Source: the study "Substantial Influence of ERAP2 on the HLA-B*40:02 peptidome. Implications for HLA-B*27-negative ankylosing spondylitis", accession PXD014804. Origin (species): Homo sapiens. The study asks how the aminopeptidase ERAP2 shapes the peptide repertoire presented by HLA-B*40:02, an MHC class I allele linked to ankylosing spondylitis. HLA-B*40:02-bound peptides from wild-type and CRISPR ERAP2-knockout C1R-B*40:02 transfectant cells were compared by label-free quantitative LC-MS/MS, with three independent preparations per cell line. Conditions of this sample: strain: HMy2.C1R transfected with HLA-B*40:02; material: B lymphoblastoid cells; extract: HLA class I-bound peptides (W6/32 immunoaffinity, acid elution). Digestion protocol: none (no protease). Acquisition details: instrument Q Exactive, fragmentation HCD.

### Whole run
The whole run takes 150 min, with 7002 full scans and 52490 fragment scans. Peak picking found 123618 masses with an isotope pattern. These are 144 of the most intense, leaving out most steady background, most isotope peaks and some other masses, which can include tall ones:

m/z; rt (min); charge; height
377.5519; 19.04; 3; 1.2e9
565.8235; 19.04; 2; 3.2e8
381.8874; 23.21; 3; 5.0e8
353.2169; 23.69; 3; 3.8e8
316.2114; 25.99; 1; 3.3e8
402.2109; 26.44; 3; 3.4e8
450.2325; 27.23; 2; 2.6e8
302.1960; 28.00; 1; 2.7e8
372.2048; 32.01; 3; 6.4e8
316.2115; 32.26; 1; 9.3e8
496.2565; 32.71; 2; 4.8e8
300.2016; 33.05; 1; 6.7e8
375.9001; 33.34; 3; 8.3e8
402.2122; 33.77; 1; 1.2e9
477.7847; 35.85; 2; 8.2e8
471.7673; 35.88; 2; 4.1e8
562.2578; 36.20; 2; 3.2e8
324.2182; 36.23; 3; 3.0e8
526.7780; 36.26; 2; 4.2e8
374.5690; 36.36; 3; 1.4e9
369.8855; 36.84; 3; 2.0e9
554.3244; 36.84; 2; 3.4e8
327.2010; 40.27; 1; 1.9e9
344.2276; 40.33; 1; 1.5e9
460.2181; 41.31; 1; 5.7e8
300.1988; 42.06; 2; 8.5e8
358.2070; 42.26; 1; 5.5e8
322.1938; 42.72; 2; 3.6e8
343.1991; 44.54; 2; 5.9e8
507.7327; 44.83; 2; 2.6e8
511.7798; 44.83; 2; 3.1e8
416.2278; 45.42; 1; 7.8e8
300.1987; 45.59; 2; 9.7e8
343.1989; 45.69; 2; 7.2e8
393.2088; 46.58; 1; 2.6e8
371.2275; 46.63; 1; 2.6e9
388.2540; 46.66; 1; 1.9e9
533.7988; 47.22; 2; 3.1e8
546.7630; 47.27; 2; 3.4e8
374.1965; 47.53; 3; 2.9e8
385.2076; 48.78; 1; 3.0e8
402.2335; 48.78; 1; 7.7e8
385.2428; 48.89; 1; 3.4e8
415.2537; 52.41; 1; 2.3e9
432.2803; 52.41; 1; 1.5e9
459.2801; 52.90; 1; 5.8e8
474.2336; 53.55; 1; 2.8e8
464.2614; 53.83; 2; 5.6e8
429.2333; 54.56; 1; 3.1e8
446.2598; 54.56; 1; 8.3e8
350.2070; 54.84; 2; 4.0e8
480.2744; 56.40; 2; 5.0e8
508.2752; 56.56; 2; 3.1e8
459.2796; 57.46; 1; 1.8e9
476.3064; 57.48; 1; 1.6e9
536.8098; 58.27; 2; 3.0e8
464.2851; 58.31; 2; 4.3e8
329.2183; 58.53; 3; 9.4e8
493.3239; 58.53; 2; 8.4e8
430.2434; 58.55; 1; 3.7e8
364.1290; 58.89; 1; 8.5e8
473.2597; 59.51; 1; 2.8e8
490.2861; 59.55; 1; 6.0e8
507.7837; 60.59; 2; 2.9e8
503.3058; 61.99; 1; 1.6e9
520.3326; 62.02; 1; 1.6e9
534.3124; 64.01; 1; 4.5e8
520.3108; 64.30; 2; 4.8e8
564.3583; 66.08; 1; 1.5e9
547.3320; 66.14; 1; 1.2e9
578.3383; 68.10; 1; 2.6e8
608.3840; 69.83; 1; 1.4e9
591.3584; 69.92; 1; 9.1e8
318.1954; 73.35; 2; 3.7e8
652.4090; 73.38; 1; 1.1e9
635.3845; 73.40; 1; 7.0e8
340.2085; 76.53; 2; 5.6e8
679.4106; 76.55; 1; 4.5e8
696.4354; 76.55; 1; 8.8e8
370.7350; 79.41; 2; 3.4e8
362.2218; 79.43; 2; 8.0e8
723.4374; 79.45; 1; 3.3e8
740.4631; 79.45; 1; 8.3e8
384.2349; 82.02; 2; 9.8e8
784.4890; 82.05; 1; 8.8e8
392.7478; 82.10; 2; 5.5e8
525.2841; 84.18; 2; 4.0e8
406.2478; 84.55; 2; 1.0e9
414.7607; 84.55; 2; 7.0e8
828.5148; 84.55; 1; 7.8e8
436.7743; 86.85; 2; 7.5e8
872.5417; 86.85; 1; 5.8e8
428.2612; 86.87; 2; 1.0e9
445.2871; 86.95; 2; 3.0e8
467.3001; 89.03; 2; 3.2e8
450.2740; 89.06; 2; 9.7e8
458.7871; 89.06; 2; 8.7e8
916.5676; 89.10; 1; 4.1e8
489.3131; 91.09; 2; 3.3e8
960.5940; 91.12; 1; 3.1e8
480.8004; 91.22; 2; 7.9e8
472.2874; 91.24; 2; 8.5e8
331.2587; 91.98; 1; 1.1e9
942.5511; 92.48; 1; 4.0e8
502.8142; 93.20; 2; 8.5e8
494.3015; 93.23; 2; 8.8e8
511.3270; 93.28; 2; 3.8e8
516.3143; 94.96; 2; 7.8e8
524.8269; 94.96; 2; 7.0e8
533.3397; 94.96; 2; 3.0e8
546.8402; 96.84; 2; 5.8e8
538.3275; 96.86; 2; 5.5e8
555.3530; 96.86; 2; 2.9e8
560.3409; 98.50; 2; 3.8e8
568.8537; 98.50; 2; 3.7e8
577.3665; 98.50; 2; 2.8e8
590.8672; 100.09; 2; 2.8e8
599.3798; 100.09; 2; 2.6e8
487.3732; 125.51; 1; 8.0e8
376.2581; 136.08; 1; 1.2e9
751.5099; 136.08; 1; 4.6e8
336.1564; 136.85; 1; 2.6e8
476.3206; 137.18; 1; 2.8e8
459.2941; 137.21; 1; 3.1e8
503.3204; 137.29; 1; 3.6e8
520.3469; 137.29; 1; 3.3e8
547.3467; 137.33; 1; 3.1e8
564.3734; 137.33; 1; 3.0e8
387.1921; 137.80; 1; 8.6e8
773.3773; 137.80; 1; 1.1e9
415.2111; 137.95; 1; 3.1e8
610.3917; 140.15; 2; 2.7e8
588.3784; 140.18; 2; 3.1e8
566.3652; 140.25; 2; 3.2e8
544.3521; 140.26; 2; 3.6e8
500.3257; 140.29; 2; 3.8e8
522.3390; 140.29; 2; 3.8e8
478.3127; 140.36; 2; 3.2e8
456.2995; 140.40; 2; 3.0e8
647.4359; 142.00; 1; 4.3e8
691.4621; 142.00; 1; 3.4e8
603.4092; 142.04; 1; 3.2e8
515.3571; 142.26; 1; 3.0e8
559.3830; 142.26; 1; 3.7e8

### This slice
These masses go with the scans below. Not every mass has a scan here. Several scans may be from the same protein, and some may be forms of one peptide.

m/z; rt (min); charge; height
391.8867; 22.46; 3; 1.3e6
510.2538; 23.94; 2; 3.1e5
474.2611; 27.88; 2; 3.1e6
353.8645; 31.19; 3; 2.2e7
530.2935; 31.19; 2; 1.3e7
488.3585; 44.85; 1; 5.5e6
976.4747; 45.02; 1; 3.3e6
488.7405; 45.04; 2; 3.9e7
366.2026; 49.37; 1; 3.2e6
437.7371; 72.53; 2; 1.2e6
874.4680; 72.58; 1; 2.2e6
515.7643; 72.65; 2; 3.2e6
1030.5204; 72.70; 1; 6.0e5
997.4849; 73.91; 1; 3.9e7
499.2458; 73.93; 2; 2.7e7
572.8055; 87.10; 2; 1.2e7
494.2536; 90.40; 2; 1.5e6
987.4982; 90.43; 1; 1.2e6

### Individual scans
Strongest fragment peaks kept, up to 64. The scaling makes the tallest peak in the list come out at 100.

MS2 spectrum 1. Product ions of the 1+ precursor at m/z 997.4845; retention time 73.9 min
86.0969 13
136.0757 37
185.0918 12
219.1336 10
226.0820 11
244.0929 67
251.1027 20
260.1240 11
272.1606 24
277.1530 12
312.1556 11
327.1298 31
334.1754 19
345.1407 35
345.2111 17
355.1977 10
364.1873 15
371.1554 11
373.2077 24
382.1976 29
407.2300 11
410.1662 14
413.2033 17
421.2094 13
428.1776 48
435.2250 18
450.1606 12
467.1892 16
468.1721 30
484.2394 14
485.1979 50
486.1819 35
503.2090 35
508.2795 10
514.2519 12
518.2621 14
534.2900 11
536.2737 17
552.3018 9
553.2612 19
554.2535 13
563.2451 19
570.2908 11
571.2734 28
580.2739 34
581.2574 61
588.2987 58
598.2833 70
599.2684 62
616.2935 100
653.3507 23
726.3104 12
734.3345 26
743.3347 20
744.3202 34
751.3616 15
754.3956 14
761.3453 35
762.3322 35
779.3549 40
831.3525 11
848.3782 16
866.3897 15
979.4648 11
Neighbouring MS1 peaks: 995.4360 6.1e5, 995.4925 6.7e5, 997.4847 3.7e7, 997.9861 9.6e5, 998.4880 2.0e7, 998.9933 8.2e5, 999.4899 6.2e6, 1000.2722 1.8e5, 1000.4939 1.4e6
Putative IDs:
1. NETTGLYSL (99%)
What each peak is:
616.2935  b6
598.2833  b6-H2O
244.0929  b2
599.2684  b6-NH3
588.2987  a6
485.1979  b5-H2O
428.1776  b4-H2O
779.3549  b7
136.0757  imm(Y)
486.1819  b5-NH3
503.2090  b5
345.1407  b3
762.3322  b7-NH3
761.3453  b7-H2O
382.1976  y3
272.1606  internal TGL
373.2077  internal TTGL
653.3507  y6
251.1027  internal YS
334.1754  internal GLY
435.2250  internal TGLY
848.3782  b8-H2O
751.3616  a7
866.3897  b8
364.1873  y3-H2O
754.3956  y7
421.2094  internal GLYS
86.0969  imm(L/I)
277.1530  internal LY
534.2900  y5-H2O
260.1240  internal TTG
979.4648  precursor-H2O
219.1336  y2
552.3018  y5

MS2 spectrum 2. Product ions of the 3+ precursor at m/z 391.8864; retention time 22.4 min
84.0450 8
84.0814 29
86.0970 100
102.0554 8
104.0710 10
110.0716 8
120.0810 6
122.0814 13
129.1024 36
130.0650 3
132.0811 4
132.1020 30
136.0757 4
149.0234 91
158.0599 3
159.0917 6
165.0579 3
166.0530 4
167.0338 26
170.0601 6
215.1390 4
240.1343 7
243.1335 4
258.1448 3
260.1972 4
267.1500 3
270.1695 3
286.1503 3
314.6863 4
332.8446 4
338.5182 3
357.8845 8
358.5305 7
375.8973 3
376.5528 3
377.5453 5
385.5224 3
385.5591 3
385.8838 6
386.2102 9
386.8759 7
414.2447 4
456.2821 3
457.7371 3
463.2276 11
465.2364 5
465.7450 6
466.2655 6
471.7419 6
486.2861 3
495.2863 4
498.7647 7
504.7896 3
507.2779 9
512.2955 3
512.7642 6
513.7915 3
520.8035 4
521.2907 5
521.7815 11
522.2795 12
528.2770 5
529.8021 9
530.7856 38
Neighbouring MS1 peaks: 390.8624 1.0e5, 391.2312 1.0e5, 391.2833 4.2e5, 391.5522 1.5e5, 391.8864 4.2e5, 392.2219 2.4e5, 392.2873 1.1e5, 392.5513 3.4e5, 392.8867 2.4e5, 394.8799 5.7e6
Putative IDs:
1. LEREEKEKL (80%)
2. IEREEKEKL (15%)
What each peak is (top candidate):
86.0970  imm(L/I)
530.7856  y8^2+
132.1020  y1
84.0814  imm(K-NH3)
522.2795  y8-NH3^2+
521.7815  b8^2+
386.2102  precursor-NH3^3+
102.0554  imm(E)
84.0450  imm(E-H2O)
466.2655  y7^2+
385.8838  precursor-H2O^3+
528.2770  b4
260.1972  y2
314.6863  y5-H2O^2+
243.1335  b2
215.1390  a2
457.7371  b7^2+

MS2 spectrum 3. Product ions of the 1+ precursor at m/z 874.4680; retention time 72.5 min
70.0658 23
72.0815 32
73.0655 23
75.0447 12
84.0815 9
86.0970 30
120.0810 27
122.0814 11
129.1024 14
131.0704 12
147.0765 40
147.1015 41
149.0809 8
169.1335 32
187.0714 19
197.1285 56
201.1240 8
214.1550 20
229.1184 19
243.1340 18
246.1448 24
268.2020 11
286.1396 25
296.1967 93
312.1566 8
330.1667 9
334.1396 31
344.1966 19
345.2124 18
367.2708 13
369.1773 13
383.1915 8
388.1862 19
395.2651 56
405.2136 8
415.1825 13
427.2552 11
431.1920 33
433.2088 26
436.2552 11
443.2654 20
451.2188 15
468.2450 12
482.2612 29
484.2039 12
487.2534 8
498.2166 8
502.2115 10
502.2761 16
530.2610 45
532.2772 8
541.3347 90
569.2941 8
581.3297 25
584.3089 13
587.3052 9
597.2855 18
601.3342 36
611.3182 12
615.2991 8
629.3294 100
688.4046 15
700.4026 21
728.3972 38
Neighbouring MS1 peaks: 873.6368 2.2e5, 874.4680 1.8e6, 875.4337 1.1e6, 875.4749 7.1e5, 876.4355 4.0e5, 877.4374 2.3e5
Putative IDs:
1. GEFPVVVQ (99%)
What each peak is:
629.3294  b6
296.1967  internal PVV
541.3347  y5
395.2651  internal PVVV
530.2610  b5
147.0765  y1
728.3972  b7
601.3342  a6
431.1920  b4
72.0815  imm(V)
334.1396  b3
120.0810  imm(F)
246.1448  y2
70.0658  imm(P)
700.4026  a7
443.2654  internal FPVV
344.1966  internal FPV
187.0714  b2
345.2124  y3
688.4046  y6
611.3182  b6-H2O
427.2552  y4-NH3
Probably co-isolated: GEVESIEL (1+), giving b3 286.1396, b4 415.1825, b5 502.2115, b6 615.2991

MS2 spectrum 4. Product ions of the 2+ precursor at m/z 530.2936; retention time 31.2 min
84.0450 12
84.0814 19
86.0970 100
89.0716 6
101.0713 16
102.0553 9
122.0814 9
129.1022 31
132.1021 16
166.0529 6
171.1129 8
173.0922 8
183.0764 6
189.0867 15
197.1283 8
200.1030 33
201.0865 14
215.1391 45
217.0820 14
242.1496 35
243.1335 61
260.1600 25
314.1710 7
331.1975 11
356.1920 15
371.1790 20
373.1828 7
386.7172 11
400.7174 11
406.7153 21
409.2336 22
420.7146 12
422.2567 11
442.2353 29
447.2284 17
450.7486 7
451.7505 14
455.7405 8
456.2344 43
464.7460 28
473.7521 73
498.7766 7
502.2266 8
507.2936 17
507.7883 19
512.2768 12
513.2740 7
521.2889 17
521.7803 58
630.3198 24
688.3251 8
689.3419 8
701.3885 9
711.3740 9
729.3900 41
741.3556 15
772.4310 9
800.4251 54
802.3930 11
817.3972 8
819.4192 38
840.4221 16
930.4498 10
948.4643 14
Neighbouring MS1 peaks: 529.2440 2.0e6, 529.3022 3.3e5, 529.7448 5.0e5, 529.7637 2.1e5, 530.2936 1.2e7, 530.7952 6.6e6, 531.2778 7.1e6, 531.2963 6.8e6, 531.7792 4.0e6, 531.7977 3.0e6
Putative IDs:
1. SEREKVAQL (99%)
What each peak is:
86.0970  imm(L/I)
243.1335  y2-NH3
521.7803  precursor-NH3^2+
800.4251  b7
456.2344  b8-NH3^2+
729.3900  b6
242.1496  y2-H2O
200.1030  internal AQ
464.7460  b8^2+
260.1600  y2
630.3198  b5
84.0814  imm(K-NH3)
521.2889  precursor-H2O^2+
132.1021  y1
101.0713  imm(Q)
189.0867  a2
356.1920  b6-H2O^2+
217.0820  b2
84.0450  imm(E-H2O)
400.7174  b7^2+
331.1975  y3
422.2567  y7^2+
102.0553  imm(E)
772.4310  a7
711.3740  b6-H2O
502.2266  b4
171.1129  internal VA
455.7405  b8-H2O^2+
314.1710  y3-NH3
373.1828  b3

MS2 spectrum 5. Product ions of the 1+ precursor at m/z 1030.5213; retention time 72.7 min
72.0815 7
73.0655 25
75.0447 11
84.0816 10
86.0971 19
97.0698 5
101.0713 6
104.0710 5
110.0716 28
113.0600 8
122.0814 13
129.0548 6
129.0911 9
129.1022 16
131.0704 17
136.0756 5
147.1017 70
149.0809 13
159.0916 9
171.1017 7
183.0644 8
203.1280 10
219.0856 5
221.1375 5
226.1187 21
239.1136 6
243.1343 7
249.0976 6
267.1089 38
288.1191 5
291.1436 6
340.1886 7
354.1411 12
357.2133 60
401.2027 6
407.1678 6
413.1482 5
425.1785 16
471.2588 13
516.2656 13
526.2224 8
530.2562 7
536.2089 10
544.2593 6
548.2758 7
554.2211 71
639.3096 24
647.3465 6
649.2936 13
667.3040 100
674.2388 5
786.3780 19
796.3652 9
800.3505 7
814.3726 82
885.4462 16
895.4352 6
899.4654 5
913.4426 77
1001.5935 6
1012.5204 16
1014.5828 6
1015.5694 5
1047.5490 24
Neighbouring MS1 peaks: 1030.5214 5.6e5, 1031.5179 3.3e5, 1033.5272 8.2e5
Putative IDs:
1. HESAEIFVV (99%)
What each peak is:
667.3040  b6
814.3726  b7
913.4426  b8
554.2211  b5
267.1089  b2
110.0716  imm(H)
639.3096  a6
86.0971  imm(L/I)
786.3780  a7
885.4462  a8
425.1785  b4
649.2936  b6-H2O
354.1411  b3
536.2089  b5-H2O
796.3652  b7-H2O
526.2224  a5
243.1343  internal EI
72.0815  imm(V)
239.1136  a2
895.4352  b8-H2O
407.1678  b4-H2O
401.2027  internal SAEI
288.1191  internal ESA

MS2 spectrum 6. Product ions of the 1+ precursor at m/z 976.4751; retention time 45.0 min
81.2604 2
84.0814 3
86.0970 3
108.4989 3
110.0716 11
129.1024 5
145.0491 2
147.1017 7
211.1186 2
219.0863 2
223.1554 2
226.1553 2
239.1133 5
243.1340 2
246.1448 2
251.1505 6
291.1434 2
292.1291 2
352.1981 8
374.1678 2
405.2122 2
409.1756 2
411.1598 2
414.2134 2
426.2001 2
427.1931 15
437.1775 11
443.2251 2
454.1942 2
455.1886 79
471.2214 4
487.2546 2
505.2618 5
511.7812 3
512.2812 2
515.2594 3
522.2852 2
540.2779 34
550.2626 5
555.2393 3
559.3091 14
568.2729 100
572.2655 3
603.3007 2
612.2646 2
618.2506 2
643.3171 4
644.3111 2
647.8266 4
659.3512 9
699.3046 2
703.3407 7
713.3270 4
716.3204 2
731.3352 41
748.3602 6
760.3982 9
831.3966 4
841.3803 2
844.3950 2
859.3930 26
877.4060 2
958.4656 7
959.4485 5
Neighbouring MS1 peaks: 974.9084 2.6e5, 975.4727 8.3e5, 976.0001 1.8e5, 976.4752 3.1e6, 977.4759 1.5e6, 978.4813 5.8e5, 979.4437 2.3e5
Putative IDs:
1. SETHIYQV (99%)
What each peak is:
568.2729  b5
455.1886  b4
731.3352  b6
540.2779  a5
859.3930  b7
427.1931  a4
437.1775  b4-H2O
110.0716  imm(H)
659.3512  y5
760.3982  y6
352.1981  internal THI
703.3407  a6
958.4656  precursor-H2O
251.1505  internal HI
550.2626  b5-H2O
959.4485  precursor-NH3
505.2618  y4-NH3
239.1133  internal TH
713.3270  b6-H2O
831.3966  a7
515.2594  internal THIY
86.0970  imm(L/I)
246.1448  y2
223.1554  internal HI-CO
405.2122  internal IYQ
841.3803  b7-H2O
211.1186  internal TH-CO
292.1291  internal YQ
414.2134  internal HIY

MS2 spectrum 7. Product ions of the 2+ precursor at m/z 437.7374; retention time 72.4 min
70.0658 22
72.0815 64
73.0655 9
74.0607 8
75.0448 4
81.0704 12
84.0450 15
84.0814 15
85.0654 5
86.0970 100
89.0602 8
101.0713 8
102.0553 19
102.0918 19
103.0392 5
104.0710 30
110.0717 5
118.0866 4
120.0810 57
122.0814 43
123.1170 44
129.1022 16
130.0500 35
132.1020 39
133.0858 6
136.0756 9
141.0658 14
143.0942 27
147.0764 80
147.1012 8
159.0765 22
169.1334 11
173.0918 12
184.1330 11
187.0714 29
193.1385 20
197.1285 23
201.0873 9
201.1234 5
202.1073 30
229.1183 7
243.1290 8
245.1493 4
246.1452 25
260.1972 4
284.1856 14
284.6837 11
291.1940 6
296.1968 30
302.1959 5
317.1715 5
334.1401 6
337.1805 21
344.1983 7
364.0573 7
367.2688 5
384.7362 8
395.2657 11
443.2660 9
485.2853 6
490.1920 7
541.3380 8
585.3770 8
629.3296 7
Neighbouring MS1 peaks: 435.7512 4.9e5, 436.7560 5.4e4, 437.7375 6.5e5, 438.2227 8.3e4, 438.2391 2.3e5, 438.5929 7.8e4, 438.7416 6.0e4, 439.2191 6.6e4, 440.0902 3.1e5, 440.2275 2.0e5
The same neutral mass as scan 3, at another charge and at about the same time. The peaks in common include that scan's b2, b3, b6, y1, y2 and y5.
Putative IDs:
1. GEFPVVVQ (85%)
2. other (15%)
What each peak is:
147.0764  y1
72.0815  imm(V)
120.0810  imm(F)
130.0500  y1-NH3
296.1968  internal PVV
187.0714  b2
246.1452  y2
70.0658  imm(P)
159.0765  a2
102.0553  imm(E)
84.0450  imm(E-H2O)
395.2657  internal PVVV
443.2660  internal FPVV
541.3380  y5
101.0713  imm(Q)
229.1183  y2-NH3
629.3296  b6
344.1983  internal FPV
334.1401  b3

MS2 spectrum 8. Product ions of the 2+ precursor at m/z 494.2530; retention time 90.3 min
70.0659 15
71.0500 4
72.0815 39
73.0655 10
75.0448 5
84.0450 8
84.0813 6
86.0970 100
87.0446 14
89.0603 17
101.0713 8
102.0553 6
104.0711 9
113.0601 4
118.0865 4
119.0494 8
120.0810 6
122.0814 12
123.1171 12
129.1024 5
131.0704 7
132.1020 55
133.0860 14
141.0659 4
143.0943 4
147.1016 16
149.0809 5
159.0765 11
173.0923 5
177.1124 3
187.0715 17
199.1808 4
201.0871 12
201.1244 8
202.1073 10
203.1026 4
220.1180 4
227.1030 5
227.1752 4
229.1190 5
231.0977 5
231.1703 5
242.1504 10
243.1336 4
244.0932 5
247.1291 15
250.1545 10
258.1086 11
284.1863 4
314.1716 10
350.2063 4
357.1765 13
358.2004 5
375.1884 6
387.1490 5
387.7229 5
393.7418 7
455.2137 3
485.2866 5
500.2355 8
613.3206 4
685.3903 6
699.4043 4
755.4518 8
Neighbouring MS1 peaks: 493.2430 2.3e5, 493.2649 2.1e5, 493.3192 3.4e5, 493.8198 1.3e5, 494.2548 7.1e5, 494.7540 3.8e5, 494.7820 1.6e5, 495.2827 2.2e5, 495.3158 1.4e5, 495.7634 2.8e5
Putative IDs:
1. GEAELLQDL (99%)
What each peak is:
86.0970  imm(L/I)
132.1020  y1
187.0715  b2
247.1291  y2
357.1765  y3-H2O
159.0765  a2
258.1086  b3
314.1716  internal AEL
101.0713  imm(Q)
84.0450  imm(E-H2O)
500.2355  b5
102.0553  imm(E)
375.1884  y3
387.1490  b4
229.1190  y2-H2O
613.3206  b6

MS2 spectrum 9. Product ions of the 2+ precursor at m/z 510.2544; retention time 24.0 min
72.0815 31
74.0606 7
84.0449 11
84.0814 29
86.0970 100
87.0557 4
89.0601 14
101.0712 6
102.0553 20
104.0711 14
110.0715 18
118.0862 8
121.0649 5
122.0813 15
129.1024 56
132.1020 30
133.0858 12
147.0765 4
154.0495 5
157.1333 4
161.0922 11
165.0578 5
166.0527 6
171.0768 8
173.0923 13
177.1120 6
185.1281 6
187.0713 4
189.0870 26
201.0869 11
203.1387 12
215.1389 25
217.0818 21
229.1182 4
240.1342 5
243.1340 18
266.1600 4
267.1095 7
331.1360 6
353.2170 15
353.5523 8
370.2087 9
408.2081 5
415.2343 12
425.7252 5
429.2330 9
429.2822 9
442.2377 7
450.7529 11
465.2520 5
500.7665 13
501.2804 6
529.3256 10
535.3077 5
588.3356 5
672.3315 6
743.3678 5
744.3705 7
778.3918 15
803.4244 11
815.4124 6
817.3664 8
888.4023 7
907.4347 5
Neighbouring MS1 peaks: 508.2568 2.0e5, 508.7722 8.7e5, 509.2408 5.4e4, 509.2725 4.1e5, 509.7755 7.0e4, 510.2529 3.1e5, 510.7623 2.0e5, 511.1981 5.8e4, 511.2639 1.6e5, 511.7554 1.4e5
Putative IDs:
1. SENTKQEAI (99%)
What each peak is:
86.0970  imm(L/I)
132.1020  y1
84.0814  imm(K-NH3)
189.0870  a2
217.0818  b2
102.0553  imm(E)
203.1387  y2
803.4244  y7
84.0449  imm(E-H2O)
817.3664  b7
888.4023  b8
74.0606  imm(T)
101.0712  imm(Q)
185.1281  y2-H2O
588.3356  y5
87.0557  imm(N)

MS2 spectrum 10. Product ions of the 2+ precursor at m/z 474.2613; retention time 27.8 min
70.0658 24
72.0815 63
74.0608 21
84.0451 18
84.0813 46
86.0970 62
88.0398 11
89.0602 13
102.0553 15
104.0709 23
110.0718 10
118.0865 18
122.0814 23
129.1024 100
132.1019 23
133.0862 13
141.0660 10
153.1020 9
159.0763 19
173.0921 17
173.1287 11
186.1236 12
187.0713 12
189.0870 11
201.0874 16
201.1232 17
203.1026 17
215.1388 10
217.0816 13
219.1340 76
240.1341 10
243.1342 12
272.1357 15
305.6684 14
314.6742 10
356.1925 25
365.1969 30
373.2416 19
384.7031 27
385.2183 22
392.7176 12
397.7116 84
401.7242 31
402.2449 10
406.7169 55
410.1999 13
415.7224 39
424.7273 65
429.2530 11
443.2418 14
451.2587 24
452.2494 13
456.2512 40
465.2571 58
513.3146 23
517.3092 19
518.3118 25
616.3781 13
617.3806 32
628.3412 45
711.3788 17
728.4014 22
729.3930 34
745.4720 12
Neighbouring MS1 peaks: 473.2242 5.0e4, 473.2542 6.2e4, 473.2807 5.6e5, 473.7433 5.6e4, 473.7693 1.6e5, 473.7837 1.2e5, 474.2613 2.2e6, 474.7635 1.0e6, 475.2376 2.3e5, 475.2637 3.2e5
Putative IDs:
1. RDIKDTTV (99%)
What each peak is:
219.1340  y2
72.0815  imm(V)
86.0970  imm(L/I)
465.2571  precursor-H2O^2+
406.7169  b7-H2O^2+
84.0813  imm(K-NH3)
628.3412  b5
415.7224  b7^2+
729.3930  b6
365.1969  b6^2+
356.1925  b6-H2O^2+
513.3146  b4
385.2183  b3
74.0608  imm(T)
118.0865  y1
201.1232  y2-H2O
711.3788  b6-H2O
272.1357  b2
305.6684  b5-H2O^2+
88.0398  imm(D)
314.6742  b5^2+

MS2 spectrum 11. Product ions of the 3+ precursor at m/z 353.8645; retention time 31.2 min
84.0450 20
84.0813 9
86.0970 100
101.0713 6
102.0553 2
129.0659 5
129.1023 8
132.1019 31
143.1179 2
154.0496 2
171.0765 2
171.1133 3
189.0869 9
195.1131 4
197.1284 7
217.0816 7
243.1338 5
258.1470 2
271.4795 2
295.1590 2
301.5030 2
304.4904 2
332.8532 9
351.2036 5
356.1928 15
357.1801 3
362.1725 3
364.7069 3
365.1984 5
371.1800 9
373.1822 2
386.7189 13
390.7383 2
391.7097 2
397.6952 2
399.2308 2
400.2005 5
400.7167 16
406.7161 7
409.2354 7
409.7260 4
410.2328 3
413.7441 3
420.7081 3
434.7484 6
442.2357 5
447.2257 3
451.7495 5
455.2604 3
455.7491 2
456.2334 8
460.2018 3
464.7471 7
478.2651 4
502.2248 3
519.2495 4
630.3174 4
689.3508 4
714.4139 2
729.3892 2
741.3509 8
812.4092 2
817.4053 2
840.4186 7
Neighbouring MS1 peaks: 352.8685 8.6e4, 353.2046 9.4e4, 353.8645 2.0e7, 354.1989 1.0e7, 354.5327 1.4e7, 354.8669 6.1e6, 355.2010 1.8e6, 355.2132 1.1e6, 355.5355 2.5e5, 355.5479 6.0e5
The same neutral mass as scan 4, in a different charge state and at about the same time. The peaks in common include that scan's b2, b3, b4, b5, b6, b7^2+, b8^2+ and y1.
Putative IDs:
1. SEREKVAQL (99%)
What each peak is:
86.0970  imm(L/I)
132.1019  y1
84.0450  imm(E-H2O)
400.7167  b7^2+
356.1928  b6-H2O^2+
84.0813  imm(K-NH3)
189.0869  a2
456.2334  b8-NH3^2+
217.0816  b2
464.7471  b8^2+
101.0713  imm(Q)
243.1338  y2-NH3
365.1984  b6^2+
478.2651  y8-NH3^2+
630.3174  b5
413.7441  y7-NH3^2+
171.1133  internal VA
502.2248  b4
102.0553  imm(E)
373.1822  b3
391.7097  b7-H2O^2+
258.1470  internal EK
729.3892  b6
143.1179  internal VA-CO

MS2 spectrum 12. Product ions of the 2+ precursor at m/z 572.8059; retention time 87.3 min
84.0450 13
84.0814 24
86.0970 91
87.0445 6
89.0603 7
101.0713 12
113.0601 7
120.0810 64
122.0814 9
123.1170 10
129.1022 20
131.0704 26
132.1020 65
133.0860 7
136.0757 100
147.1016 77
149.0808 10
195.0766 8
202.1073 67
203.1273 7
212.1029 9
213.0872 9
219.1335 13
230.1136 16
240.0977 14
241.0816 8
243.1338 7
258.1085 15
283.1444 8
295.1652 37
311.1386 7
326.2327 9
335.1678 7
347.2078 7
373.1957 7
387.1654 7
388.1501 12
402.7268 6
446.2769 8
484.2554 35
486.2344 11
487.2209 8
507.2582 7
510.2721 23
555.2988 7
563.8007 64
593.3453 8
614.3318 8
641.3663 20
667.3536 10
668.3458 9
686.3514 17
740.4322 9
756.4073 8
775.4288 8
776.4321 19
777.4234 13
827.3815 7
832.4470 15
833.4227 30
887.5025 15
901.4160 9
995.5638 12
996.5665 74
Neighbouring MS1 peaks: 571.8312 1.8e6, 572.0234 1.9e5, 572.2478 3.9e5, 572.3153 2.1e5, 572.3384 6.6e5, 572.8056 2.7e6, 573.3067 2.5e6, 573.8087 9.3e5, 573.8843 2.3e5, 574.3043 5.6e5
Putative IDs:
1. QEFVKAFYL (99%)
What each peak is:
136.0757  imm(Y)
86.0970  imm(L/I)
132.1020  y1
120.0810  imm(F)
563.8007  precursor-H2O^2+
295.1652  y2
833.4227  b7-NH3
84.0814  imm(K-NH3)
510.2721  internal KAFY
641.3663  y5
686.3514  b6-NH3
230.1136  a2
887.5025  y7
258.1085  b2
240.0977  b2-H2O
84.0450  imm(E-H2O)
101.0713  a1
388.1501  b3-NH3
486.2344  b4-H2O
740.4322  y6
446.2769  internal FVKA
241.0816  b2-NH3
487.2209  b4-NH3
614.3318  b5-H2O
283.1444  internal FY-CO
507.2582  b8^2+
311.1386  internal FY
347.2078  internal KAF
387.1654  b3-H2O

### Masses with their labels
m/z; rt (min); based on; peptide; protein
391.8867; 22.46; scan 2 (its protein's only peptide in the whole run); LEREEKEKL (I or L uncertain); TCERG1 (or a close relative) (rests on one peptide)
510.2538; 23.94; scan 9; SENTKQEAI; RABEP1
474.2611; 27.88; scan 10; RDIKDTTV; PSMD7
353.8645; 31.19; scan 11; SEREKVAQL; FTSJ3
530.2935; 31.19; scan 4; SEREKVAQL; FTSJ3
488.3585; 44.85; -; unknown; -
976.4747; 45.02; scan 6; SETHIYQV; CPSF2
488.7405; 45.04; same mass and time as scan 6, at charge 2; SETHIYQV; CPSF2
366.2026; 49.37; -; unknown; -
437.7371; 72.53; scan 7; GEFPVVVQ; DOK3
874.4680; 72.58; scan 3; GEFPVVVQ; DOK3
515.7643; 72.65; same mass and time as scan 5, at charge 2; HESAEIFVV; FTSJ3
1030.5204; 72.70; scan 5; HESAEIFVV; FTSJ3
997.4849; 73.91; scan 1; NETTGLYSL; DAPP1
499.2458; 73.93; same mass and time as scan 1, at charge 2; NETTGLYSL; DAPP1
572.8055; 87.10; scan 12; QEFVKAFYL; PSMD7
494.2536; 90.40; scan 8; GEAELLQDL; DAPP1
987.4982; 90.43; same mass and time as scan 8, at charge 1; GEAELLQDL; DAPP1

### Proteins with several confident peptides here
- Scans 1 and 8: 2 peptides of Dual adapter for phosphotyrosine and 3-phosphotyrosine and 3-phosphoinositide (DAPP1, Q9UN19). These scans cover residues 25-33 and 64-72 of its 280 residues.
- Scans 4, 5 and 11: 2 peptides of pre-rRNA 2'-O-ribose RNA methyltransferase FTSJ3 (FTSJ3, Q8IY81). These scans cover residues 188-196 and 774-782 of its 847 residues.
- Scans 10 and 12: 2 peptides of 26S proteasome non-ATPase regulatory subunit 7 (PSMD7, P51665). These scans cover residues 177-184 and 243-251 of its 324 residues.